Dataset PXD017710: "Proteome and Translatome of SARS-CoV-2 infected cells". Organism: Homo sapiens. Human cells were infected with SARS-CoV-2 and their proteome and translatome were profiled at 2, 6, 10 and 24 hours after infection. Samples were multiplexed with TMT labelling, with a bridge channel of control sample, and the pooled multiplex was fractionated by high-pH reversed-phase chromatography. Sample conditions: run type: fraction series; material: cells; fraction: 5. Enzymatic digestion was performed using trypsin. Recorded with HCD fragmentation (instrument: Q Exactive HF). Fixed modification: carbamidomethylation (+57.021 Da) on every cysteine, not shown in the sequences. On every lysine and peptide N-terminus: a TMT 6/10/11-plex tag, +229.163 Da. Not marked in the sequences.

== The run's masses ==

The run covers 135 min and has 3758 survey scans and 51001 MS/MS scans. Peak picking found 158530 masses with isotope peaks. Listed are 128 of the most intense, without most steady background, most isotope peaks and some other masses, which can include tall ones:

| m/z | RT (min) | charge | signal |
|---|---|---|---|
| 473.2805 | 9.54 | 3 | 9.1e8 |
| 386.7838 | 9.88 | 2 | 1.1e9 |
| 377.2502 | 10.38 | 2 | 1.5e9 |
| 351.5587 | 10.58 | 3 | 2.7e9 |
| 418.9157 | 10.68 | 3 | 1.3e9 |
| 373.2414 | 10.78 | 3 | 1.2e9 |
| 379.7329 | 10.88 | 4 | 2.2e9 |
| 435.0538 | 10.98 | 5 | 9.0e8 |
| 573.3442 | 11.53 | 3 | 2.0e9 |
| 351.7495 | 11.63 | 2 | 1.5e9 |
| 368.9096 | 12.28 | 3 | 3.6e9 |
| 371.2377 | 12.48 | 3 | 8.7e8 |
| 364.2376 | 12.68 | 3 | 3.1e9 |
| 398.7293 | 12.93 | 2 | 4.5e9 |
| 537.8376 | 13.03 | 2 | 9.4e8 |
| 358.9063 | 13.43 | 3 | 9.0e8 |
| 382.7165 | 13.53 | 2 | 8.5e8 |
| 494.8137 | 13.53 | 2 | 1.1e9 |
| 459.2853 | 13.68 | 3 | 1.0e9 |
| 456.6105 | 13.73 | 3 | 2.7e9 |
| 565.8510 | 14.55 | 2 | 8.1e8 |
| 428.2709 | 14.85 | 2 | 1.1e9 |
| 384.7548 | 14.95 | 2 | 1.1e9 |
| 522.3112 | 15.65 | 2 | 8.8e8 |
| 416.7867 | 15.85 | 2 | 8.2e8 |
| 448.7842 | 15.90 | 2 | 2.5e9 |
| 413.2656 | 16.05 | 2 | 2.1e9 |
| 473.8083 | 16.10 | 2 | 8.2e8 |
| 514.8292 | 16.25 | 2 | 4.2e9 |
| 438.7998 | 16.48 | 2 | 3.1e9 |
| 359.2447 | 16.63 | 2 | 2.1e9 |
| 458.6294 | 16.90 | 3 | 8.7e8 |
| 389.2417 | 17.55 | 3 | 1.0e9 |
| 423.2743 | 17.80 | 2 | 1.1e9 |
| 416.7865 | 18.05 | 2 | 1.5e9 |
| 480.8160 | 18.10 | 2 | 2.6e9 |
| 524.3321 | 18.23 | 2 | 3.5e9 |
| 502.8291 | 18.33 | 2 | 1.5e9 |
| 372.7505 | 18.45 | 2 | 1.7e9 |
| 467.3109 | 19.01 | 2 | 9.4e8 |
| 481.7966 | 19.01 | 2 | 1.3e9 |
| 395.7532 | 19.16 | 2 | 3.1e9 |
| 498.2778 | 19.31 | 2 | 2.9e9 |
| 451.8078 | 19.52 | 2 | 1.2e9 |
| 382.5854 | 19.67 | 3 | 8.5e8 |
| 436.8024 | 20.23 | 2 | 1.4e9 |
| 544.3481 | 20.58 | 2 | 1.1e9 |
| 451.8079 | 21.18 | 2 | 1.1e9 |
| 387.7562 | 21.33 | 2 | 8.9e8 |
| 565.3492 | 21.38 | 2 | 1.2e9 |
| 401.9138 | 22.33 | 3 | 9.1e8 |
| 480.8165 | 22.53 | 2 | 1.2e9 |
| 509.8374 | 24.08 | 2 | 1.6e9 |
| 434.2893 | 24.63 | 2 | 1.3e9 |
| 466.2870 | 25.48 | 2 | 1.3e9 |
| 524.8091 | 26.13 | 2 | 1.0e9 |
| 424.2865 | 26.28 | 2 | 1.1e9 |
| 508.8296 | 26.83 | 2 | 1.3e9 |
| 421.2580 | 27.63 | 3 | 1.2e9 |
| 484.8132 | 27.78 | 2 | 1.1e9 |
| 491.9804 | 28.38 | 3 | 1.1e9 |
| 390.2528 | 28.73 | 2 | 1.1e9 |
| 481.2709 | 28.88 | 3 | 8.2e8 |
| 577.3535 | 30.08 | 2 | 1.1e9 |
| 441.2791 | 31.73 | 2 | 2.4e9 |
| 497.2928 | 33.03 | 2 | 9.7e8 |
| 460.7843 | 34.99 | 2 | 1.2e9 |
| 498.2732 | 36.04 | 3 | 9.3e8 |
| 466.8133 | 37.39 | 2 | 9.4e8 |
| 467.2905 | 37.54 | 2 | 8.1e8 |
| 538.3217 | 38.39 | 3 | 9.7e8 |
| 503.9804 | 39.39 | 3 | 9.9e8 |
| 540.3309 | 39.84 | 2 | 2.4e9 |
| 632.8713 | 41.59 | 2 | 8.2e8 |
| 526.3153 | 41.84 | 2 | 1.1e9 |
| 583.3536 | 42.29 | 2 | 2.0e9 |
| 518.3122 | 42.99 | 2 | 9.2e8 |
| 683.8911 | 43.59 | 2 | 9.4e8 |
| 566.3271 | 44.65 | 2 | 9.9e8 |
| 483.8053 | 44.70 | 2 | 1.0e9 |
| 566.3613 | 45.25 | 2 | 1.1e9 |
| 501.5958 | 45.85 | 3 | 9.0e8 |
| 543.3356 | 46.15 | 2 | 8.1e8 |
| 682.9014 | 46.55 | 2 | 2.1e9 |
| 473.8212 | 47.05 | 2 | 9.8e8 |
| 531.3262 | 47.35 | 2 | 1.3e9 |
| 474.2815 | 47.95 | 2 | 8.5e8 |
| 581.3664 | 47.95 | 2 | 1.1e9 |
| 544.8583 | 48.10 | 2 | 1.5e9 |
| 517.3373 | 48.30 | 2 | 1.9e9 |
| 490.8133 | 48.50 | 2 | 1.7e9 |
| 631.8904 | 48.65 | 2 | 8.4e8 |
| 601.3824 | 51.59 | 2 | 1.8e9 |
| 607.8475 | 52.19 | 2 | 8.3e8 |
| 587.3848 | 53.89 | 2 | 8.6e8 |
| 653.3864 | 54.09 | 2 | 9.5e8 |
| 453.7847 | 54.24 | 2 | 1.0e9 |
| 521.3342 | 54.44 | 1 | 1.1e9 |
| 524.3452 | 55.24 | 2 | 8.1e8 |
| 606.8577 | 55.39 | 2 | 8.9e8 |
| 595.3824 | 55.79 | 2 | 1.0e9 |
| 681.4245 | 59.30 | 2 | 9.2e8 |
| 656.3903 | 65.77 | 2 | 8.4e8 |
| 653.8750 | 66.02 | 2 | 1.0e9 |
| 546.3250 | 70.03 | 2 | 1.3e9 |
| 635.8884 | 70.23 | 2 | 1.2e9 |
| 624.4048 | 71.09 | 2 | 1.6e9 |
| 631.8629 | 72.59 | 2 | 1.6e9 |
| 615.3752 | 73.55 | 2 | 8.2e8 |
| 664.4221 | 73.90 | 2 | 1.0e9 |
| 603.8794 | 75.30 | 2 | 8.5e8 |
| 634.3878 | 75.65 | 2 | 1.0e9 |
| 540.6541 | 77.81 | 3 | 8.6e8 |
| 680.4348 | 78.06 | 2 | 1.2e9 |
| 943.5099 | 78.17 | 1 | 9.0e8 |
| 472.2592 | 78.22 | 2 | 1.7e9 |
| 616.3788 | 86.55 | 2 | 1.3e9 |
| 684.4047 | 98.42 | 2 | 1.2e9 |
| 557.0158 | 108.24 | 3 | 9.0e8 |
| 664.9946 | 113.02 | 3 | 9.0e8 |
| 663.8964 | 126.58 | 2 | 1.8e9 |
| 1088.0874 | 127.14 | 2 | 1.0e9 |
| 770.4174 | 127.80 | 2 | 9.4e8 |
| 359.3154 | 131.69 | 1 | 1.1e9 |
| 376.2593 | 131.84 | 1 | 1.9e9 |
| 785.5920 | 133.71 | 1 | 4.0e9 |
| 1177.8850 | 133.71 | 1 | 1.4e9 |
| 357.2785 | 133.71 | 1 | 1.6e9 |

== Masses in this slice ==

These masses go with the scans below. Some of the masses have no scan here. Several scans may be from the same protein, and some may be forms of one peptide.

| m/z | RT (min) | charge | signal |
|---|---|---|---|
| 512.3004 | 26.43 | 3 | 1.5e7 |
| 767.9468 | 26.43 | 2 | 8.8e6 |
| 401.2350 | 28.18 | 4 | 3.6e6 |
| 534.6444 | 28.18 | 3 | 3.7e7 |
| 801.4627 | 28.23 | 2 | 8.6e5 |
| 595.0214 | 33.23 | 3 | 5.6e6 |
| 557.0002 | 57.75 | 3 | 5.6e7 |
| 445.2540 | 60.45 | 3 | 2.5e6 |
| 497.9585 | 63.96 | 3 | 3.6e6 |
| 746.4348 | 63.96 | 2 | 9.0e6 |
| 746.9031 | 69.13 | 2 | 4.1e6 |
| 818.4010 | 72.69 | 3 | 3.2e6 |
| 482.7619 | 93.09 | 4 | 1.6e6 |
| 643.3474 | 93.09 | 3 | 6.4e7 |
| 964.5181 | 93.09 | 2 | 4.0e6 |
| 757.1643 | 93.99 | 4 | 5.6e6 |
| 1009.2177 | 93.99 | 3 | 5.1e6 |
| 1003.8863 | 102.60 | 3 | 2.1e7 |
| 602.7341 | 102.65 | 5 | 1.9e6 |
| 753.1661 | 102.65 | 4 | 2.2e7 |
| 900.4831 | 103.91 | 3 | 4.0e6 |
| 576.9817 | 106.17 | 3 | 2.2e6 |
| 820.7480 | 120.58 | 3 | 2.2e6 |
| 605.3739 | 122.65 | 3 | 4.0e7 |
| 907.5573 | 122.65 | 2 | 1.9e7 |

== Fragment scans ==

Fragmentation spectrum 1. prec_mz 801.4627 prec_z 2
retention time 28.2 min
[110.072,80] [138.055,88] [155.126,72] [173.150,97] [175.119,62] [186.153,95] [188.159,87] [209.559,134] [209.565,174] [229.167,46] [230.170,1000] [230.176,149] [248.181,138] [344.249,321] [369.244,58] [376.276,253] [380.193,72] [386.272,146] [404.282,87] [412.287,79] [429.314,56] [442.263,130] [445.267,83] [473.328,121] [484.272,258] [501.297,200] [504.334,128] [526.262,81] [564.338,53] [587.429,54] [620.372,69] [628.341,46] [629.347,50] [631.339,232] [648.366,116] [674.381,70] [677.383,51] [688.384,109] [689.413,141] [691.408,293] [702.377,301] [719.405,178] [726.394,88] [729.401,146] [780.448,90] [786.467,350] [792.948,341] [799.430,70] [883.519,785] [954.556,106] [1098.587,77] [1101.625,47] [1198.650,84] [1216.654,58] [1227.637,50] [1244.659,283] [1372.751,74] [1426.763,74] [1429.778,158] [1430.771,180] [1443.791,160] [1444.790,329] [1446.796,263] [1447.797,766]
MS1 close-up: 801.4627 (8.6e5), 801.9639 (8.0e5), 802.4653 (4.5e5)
Interpretation: RDFAPPGQQK (prob. 99%)
Assigned peaks: cleaved tag at 230.170; y1 at 376.276; internal-PPGQ at 380.193; b1 at 386.272; y6^2 at 442.263; b2-NH3 at 484.272; b2 at 501.297; y2 at 504.334; a3 at 620.372; b3-NH3 at 631.339; b3 at 648.366; y4 at 689.413; a4 at 691.408; b4-NH3 at 702.377; b4 at 719.405; y5 at 786.467; precursor-NH3^2 at 792.948; b5-NH3 at 799.430; y6 at 883.519; y7 at 954.556; b8 at 1098.587; y8 at 1101.625; y9-H2O at 1198.650; y9 at 1216.654

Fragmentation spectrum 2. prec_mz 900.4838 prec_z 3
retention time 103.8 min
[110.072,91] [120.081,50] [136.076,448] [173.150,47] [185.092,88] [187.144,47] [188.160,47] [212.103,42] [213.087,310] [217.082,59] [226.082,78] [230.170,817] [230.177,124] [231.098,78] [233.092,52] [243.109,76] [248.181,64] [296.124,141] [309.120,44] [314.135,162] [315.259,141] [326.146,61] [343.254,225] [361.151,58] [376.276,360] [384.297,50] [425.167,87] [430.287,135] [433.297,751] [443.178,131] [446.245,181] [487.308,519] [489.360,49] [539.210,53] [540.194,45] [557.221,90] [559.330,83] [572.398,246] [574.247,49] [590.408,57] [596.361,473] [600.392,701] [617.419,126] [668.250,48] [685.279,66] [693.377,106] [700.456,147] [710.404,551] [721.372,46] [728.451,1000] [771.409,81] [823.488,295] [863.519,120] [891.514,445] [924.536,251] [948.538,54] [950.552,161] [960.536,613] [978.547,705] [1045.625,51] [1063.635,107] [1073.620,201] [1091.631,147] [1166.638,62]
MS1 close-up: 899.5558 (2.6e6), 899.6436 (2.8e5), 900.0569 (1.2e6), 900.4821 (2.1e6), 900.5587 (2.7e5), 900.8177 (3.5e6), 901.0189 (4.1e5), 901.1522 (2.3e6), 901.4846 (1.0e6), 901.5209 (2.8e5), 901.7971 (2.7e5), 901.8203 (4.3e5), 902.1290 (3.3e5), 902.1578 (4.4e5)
Interpretation: ISGLQYSIPDTENQTLNYGK (prob. 99%)
Assigned peaks: immonium Y at 136.076; internal-PD-CO at 185.092; internal-PD at 213.087; internal-DT at 217.082; cleaved tag at 230.170; internal-TE at 231.098; internal-NQ at 243.109; internal-PDT-H2O at 296.124; internal-PDT at 314.135; a1 at 315.259; b1 at 343.254; y1 at 376.276; b2 at 430.287; y2 at 433.297; internal-PDTE at 443.178; b3 at 487.308; internal-PDTEN at 557.221; a4 at 572.398; y3 at 596.361; b4 at 600.392; internal-PDTENQ at 685.279; y4-NH3 at 693.377; a5 at 700.456; y4 at 710.404; b5 at 728.451; y5 at 823.488; a6 at 863.519; b6 at 891.514; y6 at 924.536; a7 at 950.552; b7-H2O at 960.536; b7 at 978.547; a8 at 1063.635; b8-H2O at 1073.620; b8 at 1091.631; y8 at 1166.638

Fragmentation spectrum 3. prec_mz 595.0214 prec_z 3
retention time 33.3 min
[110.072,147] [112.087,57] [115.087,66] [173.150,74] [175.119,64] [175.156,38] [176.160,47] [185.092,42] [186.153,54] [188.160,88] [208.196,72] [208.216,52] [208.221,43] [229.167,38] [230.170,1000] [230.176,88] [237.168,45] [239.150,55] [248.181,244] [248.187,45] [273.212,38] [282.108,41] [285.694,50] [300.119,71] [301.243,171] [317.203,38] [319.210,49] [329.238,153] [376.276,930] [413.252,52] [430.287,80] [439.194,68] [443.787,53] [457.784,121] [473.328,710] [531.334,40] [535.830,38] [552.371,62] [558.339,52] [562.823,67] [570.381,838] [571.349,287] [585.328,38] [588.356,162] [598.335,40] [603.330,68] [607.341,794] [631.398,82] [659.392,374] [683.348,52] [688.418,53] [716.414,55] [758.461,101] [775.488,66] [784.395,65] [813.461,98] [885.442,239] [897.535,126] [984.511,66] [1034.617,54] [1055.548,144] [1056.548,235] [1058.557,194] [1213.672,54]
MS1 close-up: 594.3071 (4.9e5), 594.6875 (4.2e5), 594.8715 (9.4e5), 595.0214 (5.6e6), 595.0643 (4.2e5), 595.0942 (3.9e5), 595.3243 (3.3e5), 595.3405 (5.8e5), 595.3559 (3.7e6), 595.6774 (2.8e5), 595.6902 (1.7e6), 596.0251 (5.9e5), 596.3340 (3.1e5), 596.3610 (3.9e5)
Interpretation: VTTGAVRPSDPPK (prob. 99%)
Assigned peaks: immonium R-NH3 at 112.087; internal-PS at 185.092; cleaved tag at 230.170; y2^2 at 237.168; internal-PSD-H2O at 282.108; y3^2 at 285.694; internal-PSD at 300.119; a1 at 301.243; b1 at 329.238; y1 at 376.276; b2 at 430.287; b7^2 at 457.784; y2 at 473.328; b3 at 531.334; y3-H2O at 552.371; y3 at 570.381; b4 at 588.356; b10-H2O^2 at 598.335; b10^2 at 607.341; a5 at 631.398; b5 at 659.392; b6 at 758.461; b7-NH3 at 897.535; b10 at 1213.672

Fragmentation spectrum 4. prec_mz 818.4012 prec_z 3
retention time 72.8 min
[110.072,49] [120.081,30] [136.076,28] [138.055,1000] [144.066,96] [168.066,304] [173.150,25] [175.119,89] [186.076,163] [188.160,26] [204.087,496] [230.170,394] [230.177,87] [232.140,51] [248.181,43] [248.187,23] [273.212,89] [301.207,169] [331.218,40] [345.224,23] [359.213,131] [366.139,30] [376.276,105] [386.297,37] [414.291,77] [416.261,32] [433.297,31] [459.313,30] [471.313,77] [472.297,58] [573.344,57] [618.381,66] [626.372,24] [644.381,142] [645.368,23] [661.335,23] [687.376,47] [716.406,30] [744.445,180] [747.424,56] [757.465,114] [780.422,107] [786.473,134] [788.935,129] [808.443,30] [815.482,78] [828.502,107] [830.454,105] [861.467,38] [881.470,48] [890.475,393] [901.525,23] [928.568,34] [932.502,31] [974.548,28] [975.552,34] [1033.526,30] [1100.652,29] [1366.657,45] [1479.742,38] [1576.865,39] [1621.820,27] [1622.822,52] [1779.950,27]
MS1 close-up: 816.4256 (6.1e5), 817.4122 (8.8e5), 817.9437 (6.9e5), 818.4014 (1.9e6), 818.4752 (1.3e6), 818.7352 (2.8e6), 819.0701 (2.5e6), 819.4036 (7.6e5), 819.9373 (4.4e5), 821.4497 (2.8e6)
Interpretation: ALGFENATQALGR carrying about 876 Da of N-glycan of unsettled composition (prob. 90%)
Assigned peaks: immonium F at 120.081; HexNAc fragment oxonium at 138.055; HexNAc fragment oxonium at 144.066; HexNAc-2H2O oxonium at 168.066; y1 at 175.119; HexNAc-H2O oxonium at 186.076; HexNAc oxonium at 204.087; cleaved tag at 230.170; y2 at 232.140; a1 at 273.212; b1 at 301.207; y3 at 345.224; HexHexNAc oxonium at 366.139; a2 at 386.297; b2 at 414.291; y4 at 416.261; b3 at 471.313; b4 at 618.381; y6 at 645.368; y7 at 716.406; b5 at 747.424; Y0^2 at 788.935; y8 at 830.454; b6 at 861.467; Y1^2 at 890.475; b7 at 932.502; Y0 at 1576.865; Y1 at 1779.950

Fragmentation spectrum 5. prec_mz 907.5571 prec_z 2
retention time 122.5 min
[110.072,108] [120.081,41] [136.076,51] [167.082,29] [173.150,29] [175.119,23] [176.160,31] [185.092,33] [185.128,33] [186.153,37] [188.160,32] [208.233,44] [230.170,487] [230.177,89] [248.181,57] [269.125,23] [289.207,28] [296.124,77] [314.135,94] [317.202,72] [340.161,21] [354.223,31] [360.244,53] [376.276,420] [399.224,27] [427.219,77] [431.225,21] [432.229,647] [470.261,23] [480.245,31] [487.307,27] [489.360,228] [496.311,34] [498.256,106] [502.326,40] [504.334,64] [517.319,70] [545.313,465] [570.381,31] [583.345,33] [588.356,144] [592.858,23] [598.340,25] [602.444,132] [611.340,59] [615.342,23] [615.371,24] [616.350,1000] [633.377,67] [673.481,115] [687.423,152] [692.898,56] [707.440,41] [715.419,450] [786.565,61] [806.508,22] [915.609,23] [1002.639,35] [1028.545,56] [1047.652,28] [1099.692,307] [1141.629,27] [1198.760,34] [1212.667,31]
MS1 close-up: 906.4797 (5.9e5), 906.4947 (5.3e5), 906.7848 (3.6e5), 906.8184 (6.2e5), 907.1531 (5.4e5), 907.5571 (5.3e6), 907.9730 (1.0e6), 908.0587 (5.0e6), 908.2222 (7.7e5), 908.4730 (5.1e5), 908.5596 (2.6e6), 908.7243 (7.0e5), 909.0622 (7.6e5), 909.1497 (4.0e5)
Interpretation: SDLAVPSELALLK (prob. 99%)
Assigned peaks: internal-PS-H2O at 167.082; internal-PS at 185.092; internal-LA at 185.128; cleaved tag at 230.170; a1 at 289.207; internal-PSE-H2O at 296.124; internal-PSE at 314.135; b1 at 317.202; y1 at 376.276; internal-DLAV at 399.224; internal-PSEL at 427.219; b2 at 432.229; y2 at 489.360; internal-PSELA at 498.256; a3 at 517.319; b3 at 545.313; a4 at 588.356; b4-H2O at 598.340; y3 at 602.444; internal-PSELAL at 611.340; b4 at 616.350; y4 at 673.481; a5 at 687.423; b5 at 715.419; y5 at 786.565; y6 at 915.609; y7 at 1002.639; b8 at 1028.545; y8 at 1099.692; b9 at 1141.629; y9 at 1198.760; b10 at 1212.667

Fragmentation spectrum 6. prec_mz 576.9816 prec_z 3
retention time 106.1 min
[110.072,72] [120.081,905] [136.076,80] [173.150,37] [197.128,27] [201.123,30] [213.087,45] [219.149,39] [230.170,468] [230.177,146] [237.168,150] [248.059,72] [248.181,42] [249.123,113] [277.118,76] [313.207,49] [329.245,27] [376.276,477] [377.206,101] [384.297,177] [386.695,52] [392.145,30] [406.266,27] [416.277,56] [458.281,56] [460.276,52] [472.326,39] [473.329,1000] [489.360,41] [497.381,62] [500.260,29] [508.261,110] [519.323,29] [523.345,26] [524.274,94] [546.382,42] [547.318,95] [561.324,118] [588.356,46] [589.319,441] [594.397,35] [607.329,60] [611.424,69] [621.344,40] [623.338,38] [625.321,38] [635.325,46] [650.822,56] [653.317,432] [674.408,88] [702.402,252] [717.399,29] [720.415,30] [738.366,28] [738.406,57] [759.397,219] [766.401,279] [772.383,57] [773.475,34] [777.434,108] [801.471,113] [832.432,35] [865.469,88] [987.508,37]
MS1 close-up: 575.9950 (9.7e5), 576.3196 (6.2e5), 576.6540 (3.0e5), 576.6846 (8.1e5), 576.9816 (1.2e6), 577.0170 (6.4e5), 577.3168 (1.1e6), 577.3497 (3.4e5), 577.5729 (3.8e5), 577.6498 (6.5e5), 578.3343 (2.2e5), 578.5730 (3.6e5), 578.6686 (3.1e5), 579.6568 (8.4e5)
Interpretation: M(ox)FEIVFEDPK (prob. 99%)
Assigned peaks: immonium F at 120.081; internal-DP at 213.087; cleaved tag at 230.170; y2^2 at 237.168; internal-FE-CO at 249.123; internal-FE at 277.118; y1 at 376.276; b1 at 377.206; internal-FED at 392.145; b2-CH4SO at 460.276; y2 at 473.329; b2 at 524.274; y3 at 588.356; b3-CH4SO at 589.319; a3 at 625.321; b3 at 653.317; b4-CH4SO at 702.402; y4 at 717.399; a4 at 738.406; b4 at 766.401; b5-CH4SO at 801.471; b5 at 865.469

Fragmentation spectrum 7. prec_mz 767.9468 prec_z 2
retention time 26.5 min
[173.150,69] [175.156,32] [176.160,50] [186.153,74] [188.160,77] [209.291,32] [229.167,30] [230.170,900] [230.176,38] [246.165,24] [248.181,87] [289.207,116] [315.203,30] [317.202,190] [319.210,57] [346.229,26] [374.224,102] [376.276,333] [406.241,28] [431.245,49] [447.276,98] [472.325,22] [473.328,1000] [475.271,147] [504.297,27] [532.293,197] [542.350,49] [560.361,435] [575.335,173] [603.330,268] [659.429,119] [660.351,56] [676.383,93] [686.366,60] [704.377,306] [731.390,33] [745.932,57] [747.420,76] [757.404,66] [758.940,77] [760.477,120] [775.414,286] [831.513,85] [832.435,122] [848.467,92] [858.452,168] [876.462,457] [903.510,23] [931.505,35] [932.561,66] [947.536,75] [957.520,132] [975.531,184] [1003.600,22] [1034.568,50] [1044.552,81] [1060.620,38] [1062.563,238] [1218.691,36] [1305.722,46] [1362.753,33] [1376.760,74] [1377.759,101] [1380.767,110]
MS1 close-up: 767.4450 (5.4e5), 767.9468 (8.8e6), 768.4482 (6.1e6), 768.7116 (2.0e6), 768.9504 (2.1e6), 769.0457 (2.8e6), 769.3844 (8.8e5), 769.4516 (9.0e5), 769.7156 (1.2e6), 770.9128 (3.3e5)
Interpretation: SGTGATATVSPK (prob. 99%)
Assigned peaks: cleaved tag at 230.170; a1 at 289.207; b1 at 317.202; a2 at 346.229; b2 at 374.224; y1 at 376.276; a3 at 447.276; y2 at 473.328; b3 at 475.271; a4 at 504.297; b4 at 532.293; y3-H2O at 542.350; y3 at 560.361; a5 at 575.335; b5 at 603.330; y4 at 659.429; a6 at 676.383; b6-H2O at 686.366; b6 at 704.377; a7 at 747.420; b7-H2O at 757.404; precursor-H2O^2 at 758.940; y5 at 760.477; b7 at 775.414; y6 at 831.513; a8 at 848.467; b8-H2O at 858.452; b8 at 876.462; y7 at 932.561; a9 at 947.536; b9-H2O at 957.520; b9 at 975.531; y8 at 1003.600; a10 at 1034.568; b10-H2O at 1044.552; y9 at 1060.620; b10 at 1062.563; y11 at 1218.691

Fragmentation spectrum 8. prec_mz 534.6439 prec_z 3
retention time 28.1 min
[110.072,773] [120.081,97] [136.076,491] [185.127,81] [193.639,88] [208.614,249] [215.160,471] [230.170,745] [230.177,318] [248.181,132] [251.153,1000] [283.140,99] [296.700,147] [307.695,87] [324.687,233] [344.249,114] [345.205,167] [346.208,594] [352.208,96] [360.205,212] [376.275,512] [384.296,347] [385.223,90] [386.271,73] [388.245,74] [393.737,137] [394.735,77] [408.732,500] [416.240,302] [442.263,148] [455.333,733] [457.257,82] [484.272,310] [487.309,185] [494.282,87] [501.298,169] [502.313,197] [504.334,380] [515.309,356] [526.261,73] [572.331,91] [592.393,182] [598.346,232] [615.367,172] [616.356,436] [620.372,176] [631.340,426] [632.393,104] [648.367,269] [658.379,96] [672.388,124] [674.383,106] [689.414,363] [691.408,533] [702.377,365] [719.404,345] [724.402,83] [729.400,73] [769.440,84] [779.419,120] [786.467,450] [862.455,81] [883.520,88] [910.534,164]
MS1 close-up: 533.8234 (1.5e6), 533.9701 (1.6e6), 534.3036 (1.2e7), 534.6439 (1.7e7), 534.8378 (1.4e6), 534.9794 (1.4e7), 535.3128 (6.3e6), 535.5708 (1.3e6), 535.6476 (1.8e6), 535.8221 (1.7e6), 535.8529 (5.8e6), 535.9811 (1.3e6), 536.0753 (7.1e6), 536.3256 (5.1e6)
Same neutral mass as scan 1, in a different charge state and at about the same time. Recurring here: scan 1's b3, b4, y1, y2, y4, y5, y6 and y6^2.
Interpretation: RDFAPPGQQK (prob. 99%)
Assigned peaks: immonium F at 120.081; b1^2 at 193.639; cleaved tag at 230.170; b2^2 at 251.153; internal-PGQ at 283.140; b3^2 at 324.687; b4^2 at 360.205; y1 at 376.275; y5-NH3^2 at 385.223; b1 at 386.271; y5^2 at 393.737; b5^2 at 408.732; y6^2 at 442.263; b6^2 at 457.257; b2-NH3 at 484.272; y2-NH3 at 487.309; b2 at 501.298; y2 at 504.334; y3-NH3 at 615.367; a3 at 620.372; b3-NH3 at 631.340; y3 at 632.393; b3 at 648.367; y4-NH3 at 672.388; y4 at 689.414; a4 at 691.408; b4-NH3 at 702.377; b4 at 719.404; y5-NH3 at 769.440; y5 at 786.467; y6 at 883.520

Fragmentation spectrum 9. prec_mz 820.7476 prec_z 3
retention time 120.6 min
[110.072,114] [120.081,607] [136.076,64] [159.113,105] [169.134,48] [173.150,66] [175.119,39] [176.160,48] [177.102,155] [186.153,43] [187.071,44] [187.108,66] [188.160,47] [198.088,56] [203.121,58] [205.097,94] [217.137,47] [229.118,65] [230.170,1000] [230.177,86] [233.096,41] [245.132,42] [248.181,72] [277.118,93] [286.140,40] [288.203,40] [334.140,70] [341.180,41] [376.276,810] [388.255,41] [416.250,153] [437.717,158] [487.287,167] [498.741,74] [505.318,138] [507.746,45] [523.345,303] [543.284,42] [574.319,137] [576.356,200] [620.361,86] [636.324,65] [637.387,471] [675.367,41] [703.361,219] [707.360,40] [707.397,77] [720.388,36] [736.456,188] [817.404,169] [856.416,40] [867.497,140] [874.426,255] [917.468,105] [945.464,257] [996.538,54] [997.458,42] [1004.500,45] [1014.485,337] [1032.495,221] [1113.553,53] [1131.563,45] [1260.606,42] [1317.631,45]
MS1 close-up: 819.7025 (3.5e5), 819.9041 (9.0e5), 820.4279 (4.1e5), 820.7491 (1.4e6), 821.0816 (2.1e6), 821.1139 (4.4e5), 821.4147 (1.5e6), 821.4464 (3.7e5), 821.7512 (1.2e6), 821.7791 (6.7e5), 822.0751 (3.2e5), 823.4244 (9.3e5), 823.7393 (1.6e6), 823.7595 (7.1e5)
Interpretation: WASENGASVEGFEMVNFK (prob. 99%)
Assigned peaks: immonium F at 120.081; internal-SV-CO at 159.113; internal-GF-CO at 177.102; internal-EG at 187.071; internal-SV at 187.108; internal-GF at 205.097; internal-VE at 229.118; cleaved tag at 230.170; internal-FE at 277.118; internal-VEG at 286.140; internal-EGF at 334.140; y1 at 376.276; a1 at 388.255; b1 at 416.250; b2 at 487.287; y2 at 523.345; b3 at 574.319; y3-NH3 at 620.361; y3 at 637.387; a4 at 675.367; b4 at 703.361; y4 at 736.456; b5 at 817.404; b6-H2O at 856.416; y5 at 867.497; b6 at 874.426; a7 at 917.468; b7 at 945.464; y6 at 996.538; a8 at 1004.500; b8-H2O at 1014.485; b8 at 1032.495; b9-H2O at 1113.553; b9 at 1131.563; b10 at 1260.606; b11 at 1317.631

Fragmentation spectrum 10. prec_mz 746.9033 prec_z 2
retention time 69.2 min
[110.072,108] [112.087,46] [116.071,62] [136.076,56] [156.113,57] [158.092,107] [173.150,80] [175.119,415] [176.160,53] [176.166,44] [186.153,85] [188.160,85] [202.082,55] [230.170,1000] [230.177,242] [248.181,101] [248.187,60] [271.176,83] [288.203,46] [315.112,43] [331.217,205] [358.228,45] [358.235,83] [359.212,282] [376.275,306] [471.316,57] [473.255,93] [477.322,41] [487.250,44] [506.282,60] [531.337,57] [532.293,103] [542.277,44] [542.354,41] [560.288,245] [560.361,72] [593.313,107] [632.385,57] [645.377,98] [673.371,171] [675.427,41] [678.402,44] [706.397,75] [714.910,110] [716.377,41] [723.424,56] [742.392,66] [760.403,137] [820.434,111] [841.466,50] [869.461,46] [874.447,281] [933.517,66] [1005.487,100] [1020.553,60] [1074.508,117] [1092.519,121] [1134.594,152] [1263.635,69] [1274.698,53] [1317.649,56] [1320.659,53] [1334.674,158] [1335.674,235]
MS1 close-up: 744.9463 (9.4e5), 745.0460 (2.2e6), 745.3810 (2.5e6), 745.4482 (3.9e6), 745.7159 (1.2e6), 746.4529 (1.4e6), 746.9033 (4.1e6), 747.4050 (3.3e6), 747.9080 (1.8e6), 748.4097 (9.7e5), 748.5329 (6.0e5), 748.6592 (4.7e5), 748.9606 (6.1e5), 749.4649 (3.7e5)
Interpretation: ENSISNMSLLR (prob. 99%)
Assigned peaks: immonium R-NH3 at 112.087; y1-NH3 at 158.092; y1 at 175.119; internal-NS at 202.082; cleaved tag at 230.170; y2-NH3 at 271.176; y2 at 288.203; a1 at 331.217; b1 at 359.212; b2 at 473.255; a3 at 532.293; b3-H2O at 542.277; b3 at 560.288; a4 at 645.377; b4 at 673.371; y6-NH3 at 716.377; b5-H2O at 742.392; b5 at 760.403; y7 at 820.434; b6 at 874.447; y8 at 933.517; b7 at 1005.487; y9 at 1020.553; b8-H2O at 1074.508; b8 at 1092.519; y10 at 1134.594

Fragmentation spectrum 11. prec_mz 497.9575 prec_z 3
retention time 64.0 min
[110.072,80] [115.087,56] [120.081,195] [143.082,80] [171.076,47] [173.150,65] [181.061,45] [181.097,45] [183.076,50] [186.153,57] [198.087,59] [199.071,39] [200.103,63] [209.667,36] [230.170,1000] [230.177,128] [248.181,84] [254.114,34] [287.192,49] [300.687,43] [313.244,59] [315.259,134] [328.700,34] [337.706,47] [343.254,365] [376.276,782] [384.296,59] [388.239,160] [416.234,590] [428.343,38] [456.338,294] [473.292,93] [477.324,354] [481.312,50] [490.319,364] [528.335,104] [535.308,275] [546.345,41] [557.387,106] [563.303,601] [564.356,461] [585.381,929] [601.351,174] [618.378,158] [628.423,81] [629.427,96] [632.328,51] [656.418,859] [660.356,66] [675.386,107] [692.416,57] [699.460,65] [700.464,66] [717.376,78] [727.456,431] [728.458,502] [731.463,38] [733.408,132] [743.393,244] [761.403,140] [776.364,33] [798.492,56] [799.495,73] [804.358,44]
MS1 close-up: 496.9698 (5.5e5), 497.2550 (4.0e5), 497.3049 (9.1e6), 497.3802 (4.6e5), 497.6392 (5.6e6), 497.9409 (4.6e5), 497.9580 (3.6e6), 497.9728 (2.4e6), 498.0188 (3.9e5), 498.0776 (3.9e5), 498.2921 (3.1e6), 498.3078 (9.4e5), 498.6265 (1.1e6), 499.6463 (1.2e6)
Interpretation: GEFPTLQNK (prob. 99%)
Assigned peaks: immonium F at 120.081; cleaved tag at 230.170; b1 at 287.192; y1 at 376.276; a2 at 388.239; b2 at 416.234; y2-NH3 at 473.292; y2 at 490.319; a3 at 535.308; b3 at 563.303; y3-NH3 at 601.351; y3 at 618.378; b4 at 660.356; y4 at 731.463; a5 at 733.408; b5-H2O at 743.393; b5 at 761.403
Likely co-fragmented peptide: LLEAAAQSTK (3+), giving b2 at 456.338; y2 at 477.324; y3 at 564.356; b3 at 585.381; b4 at 656.418; y4 at 692.416; b5 at 727.456; b6 at 798.492

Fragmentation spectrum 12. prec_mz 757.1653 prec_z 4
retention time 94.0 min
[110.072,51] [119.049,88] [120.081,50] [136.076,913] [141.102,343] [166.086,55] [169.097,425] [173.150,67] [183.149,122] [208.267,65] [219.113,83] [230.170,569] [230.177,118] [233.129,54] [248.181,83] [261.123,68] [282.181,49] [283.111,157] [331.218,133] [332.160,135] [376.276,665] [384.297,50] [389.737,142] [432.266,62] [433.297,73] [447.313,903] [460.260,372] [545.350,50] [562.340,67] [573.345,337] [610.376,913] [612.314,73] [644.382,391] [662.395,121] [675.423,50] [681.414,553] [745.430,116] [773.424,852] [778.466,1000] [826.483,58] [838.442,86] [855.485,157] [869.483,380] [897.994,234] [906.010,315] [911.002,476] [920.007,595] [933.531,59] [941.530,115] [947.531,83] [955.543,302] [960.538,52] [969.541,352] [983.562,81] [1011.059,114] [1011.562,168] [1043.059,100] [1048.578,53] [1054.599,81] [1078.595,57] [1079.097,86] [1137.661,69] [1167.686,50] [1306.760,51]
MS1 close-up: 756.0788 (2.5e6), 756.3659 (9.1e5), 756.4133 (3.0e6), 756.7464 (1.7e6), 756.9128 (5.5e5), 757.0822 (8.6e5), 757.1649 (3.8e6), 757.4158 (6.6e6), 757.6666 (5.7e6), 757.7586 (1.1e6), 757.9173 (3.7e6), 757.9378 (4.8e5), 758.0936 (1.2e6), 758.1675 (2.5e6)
Interpretation: TELAEPIAIRPTSETVM(ox)YPAYAK (prob. 99%)
Assigned peaks: immonium Y at 136.076; internal-PA-CO at 141.102; internal-PA at 169.097; cleaved tag at 230.170; internal-YP-CO at 233.129; internal-YP at 261.123; internal-PIA at 282.181; b1 at 331.218; internal-YPA at 332.160; y1 at 376.276; y5^2 at 389.737; a2 at 432.266; y2 at 447.313; b2 at 460.260; a3 at 545.350; b3 at 573.345; y3 at 610.376; b4 at 644.382; b10^2 at 662.395; y4 at 681.414; a5 at 745.430; b5 at 773.424; y5 at 778.466; b14^2 at 869.483; b15-H2O^2 at 911.002; b15^2 at 920.007; y6 at 941.530; b16-H2O^2 at 960.538; b16^2 at 969.541; b7 at 983.562; b17^2 at 1043.059; b8 at 1054.599; y17^2 at 1078.595; y17^2 isotope at 1079.097; b9 at 1167.686; b10-NH3 at 1306.760

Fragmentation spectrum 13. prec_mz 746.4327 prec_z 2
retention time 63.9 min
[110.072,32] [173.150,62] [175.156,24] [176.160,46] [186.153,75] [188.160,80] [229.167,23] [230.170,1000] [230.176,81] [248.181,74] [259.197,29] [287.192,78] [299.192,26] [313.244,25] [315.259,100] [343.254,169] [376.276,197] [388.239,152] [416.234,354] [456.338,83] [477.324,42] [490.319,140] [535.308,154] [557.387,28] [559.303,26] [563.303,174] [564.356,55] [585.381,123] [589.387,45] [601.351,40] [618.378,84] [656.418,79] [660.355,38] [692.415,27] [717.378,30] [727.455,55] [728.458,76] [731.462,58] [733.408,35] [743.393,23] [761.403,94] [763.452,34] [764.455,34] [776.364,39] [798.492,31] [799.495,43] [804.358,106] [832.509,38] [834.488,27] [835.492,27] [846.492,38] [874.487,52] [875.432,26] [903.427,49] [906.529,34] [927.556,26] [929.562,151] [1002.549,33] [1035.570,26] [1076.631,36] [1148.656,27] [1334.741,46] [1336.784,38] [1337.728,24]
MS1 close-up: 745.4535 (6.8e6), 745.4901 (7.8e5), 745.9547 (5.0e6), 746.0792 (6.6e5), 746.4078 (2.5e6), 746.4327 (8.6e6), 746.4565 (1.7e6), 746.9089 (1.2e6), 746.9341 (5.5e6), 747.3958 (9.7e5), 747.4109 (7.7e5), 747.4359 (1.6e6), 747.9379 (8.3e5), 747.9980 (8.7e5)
The same neutral mass as scan 11, at another charge and at about the same time. Recurring here: that scan's b2, b3, b4, b5, y1, y2, y3 and y4.
Interpretation: GEFPTLQNK (prob. 99%)
Assigned peaks: cleaved tag at 230.170; a1 at 259.197; b1 at 287.192; y1 at 376.276; a2 at 388.239; b2 at 416.234; y2 at 490.319; a3 at 535.308; b3 at 563.303; y3-NH3 at 601.351; y3 at 618.378; b4 at 660.355; y4 at 731.462; a5 at 733.408; b5-H2O at 743.393; b5 at 761.403; y5 at 832.509; a6 at 846.492; b6 at 874.487; y6 at 929.562; b7 at 1002.549; y7 at 1076.631
Likely co-fragmented peptide: LLEAAAQSTK (2+), giving b2 at 456.338; y2 at 477.324; y3 at 564.356; b3 at 585.381; b4 at 656.418; y4 at 692.415; b5 at 727.455; y5 at 763.452; b6 at 798.492; y6 at 834.488

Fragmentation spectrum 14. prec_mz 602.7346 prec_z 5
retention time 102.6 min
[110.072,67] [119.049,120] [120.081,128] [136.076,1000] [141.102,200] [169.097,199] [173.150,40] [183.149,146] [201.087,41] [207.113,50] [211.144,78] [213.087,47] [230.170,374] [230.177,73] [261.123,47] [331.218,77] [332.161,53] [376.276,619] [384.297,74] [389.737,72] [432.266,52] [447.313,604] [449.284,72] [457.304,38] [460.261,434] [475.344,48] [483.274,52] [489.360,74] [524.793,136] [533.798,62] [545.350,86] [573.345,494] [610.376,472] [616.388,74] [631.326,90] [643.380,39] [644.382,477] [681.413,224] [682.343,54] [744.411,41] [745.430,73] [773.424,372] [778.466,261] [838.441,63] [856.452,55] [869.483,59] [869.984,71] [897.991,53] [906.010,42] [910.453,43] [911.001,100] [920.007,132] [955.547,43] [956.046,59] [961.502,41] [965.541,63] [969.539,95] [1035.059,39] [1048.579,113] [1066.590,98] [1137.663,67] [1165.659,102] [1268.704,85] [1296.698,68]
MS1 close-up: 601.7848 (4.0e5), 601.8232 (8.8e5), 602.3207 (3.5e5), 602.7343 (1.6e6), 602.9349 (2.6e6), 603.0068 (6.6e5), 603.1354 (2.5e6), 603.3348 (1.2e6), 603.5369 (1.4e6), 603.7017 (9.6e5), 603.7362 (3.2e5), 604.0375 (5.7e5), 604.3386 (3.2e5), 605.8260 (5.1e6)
Against scan 12, this peptide measures about 16.00 Da lighter. Recurring here: scan 12's b15^2, b16^2, y1, y2, y3, y4, y5 and y5^2. Shifted by that mass, divided by the ion's charge: scan 12's b17^2 to 1035.059.
Interpretation: TELAEPIAIRPTSETVMYPAYAK (prob. 99%)
Assigned peaks: immonium Y at 136.076; internal-PA-CO at 141.102; internal-PA at 169.097; internal-PI-CO at 183.149; internal-AE at 201.087; internal-PI at 211.144; cleaved tag at 230.170; internal-YP at 261.123; b1 at 331.218; internal-YPA at 332.161; y1 at 376.276; y5^2 at 389.737; a2 at 432.266; y2 at 447.313; b2 at 460.261; a3 at 545.350; b3 at 573.345; y3 at 610.376; a4 at 616.388; b4 at 644.382; y4 at 681.413; a5 at 745.430; b5 at 773.424; y5 at 778.466; b14^2 at 869.483; b14^2 isotope at 869.984; b15-H2O^2 at 911.001; b15^2 at 920.007; b16^2 at 969.539; b17^2 at 1035.059

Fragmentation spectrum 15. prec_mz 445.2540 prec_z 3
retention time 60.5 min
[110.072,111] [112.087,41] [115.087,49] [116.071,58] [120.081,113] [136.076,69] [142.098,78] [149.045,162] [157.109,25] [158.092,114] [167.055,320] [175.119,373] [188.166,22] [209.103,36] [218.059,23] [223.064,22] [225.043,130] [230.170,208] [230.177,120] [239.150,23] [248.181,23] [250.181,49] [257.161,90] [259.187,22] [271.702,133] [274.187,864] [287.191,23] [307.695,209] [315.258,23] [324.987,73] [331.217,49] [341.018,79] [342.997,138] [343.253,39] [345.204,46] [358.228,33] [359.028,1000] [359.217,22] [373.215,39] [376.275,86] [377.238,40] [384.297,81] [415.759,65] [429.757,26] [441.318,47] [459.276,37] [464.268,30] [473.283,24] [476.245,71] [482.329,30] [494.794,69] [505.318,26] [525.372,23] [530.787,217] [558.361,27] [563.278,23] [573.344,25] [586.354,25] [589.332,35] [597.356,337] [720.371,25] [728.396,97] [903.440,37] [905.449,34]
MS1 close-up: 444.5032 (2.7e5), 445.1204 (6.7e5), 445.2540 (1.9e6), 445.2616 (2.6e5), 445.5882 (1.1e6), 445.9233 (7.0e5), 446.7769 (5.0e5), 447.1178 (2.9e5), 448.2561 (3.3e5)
Interpretation: LRDMLSDVR (prob. 99%)
Assigned peaks: immonium R-NH3 at 112.087; y1-H2O at 157.109; y1-NH3 at 158.092; y1 at 175.119; cleaved tag at 230.170; b2^2 at 250.181; y2-NH3 at 257.161; y2 at 274.187; b3^2 at 307.695; a1 at 315.258; b1 at 343.253; b4^2 at 373.215; b5^2 at 429.757; b6-H2O^2 at 464.268; y4 at 476.245; b2-NH3 at 482.329; b7^2 at 530.787; y5 at 589.332; b3-NH3 at 597.356; y6 at 720.371; b4-NH3 at 728.396

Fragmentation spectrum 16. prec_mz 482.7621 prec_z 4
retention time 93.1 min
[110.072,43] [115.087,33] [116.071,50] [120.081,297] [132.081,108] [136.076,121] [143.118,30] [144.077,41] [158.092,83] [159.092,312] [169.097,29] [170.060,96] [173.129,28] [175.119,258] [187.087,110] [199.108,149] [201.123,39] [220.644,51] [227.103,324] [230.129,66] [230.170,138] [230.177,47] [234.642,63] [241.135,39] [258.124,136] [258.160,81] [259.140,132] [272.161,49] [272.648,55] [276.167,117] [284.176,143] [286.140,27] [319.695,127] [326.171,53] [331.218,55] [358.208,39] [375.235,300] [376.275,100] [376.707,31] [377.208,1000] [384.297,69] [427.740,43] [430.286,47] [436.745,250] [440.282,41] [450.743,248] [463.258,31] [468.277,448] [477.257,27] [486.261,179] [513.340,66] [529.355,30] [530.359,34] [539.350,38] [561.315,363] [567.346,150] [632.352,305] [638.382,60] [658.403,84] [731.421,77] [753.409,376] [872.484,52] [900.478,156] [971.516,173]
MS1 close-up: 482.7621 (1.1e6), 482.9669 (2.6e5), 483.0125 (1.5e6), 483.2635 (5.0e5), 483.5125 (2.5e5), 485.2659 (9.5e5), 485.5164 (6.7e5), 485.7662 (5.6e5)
Interpretation: THVADFAPEVAWVTR (prob. 99%)
Assigned peaks: immonium H at 110.072; immonium F at 120.081; y1-NH3 at 158.092; immonium W at 159.092; internal-AP at 169.097; internal-VT-CO at 173.129; y1 at 175.119; internal-PE-CO at 199.108; internal-VT at 201.123; internal-PE at 227.103; internal-AW-CO at 230.129; cleaved tag at 230.170; b2^2 at 234.642; internal-AW at 258.124; y2-NH3 at 259.140; y4-NH3^2 at 272.648; y2 at 276.167; b3^2 at 284.176; internal-VAD at 286.140; b4^2 at 319.695; internal-PEV at 326.171; b1 at 331.218; y3-NH3 at 358.208; y3 at 375.235; b5^2 at 377.208; a2 at 440.282; b6^2 at 450.743; b2 at 468.277; b7-H2O^2 at 477.257; b7^2 at 486.261; a3 at 539.350; y4 at 561.315; b3 at 567.346; y5 at 632.352; b4 at 638.382; y6 at 731.421; b5 at 753.409; a6 at 872.484; b6 at 900.478; b7 at 971.516

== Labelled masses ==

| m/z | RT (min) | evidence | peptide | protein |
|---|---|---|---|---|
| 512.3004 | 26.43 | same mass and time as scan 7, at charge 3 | SGTGATATVSPK | SETD3 |
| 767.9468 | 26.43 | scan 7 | SGTGATATVSPK | SETD3 |
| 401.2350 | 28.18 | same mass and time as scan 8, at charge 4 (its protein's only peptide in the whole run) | RDFAPPGQQK | TMEM109 (rests on one peptide) |
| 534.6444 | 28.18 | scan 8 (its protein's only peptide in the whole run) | RDFAPPGQQK | TMEM109 (rests on one peptide) |
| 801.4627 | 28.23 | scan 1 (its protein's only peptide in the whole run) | RDFAPPGQQK | TMEM109 (rests on one peptide) |
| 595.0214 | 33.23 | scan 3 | VTTGAVRPSDPPK | KIAA1217 |
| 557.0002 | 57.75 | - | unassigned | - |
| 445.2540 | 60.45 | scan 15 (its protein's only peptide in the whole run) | LRDMLSDVR | EPS15L1 (rests on one peptide) |
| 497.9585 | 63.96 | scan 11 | GEFPTLQNK | KIAA1217 |
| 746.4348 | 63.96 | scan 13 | GEFPTLQNK | KIAA1217 |
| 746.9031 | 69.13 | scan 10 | ENSISNMSLLR | KIAA1217 |
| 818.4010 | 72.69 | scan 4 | ALGFENATQALGR, glycosylated (about 876 Da of glycan, composition uncertain) | LGALS3BP |
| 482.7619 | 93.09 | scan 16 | THVADFAPEVAWVTR | EPRS1 |
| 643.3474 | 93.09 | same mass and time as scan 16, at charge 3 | THVADFAPEVAWVTR | EPRS1 |
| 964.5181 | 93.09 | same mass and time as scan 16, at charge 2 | THVADFAPEVAWVTR | EPRS1 |
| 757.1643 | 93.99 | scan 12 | TELAEPIAIRPTSETVM(ox)YPAYAK | EPRS1 |
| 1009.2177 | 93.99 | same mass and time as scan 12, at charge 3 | TELAEPIAIRPTSETVM(ox)YPAYAK | EPRS1 |
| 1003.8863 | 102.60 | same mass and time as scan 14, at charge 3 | TELAEPIAIRPTSETVMYPAYAK | EPRS1 |
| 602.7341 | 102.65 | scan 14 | TELAEPIAIRPTSETVMYPAYAK | EPRS1 |
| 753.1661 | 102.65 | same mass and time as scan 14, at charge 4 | TELAEPIAIRPTSETVMYPAYAK | EPRS1 |
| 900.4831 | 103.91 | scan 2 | ISGLQYSIPDTENQTLNYGK | KIAA1217 |
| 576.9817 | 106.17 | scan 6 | M(ox)FEIVFEDPK | EPRS1 |
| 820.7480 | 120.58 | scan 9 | WASENGASVEGFEMVNFK | SETD3 |
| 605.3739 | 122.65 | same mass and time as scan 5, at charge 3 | SDLAVPSELALLK | LGALS3BP |
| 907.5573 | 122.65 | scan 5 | SDLAVPSELALLK | LGALS3BP |

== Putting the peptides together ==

- Scans 2, 3, 10, 11 and 13: 4 peptides of Sickle tail protein homolog (KIAA1217, Q5T5P2). These scans cover residues 770-778, 1205-1217, 1243-1253 and 1286-1305 of its 1943 residues.
- Scans 4 and 5: 2 peptides of Galectin-3-binding protein (LGALS3BP, Q08380). These scans cover residues 64-76 and 311-323 of its 585 residues.
- Scans 6, 12, 14 and 16: 3 peptides of Bifunctional glutamate/proline--tRNA ligase (EPRS1, P07814). These scans cover residues 1092-1106, 1110-1132 and 1251-1260 of its 1512 residues.
- Scans 7 and 9: 2 peptides of Actin-histidine N-methyltransferase (SETD3, Q86TU7). These scans cover residues 12-23 and 85-102 of its 594 residues.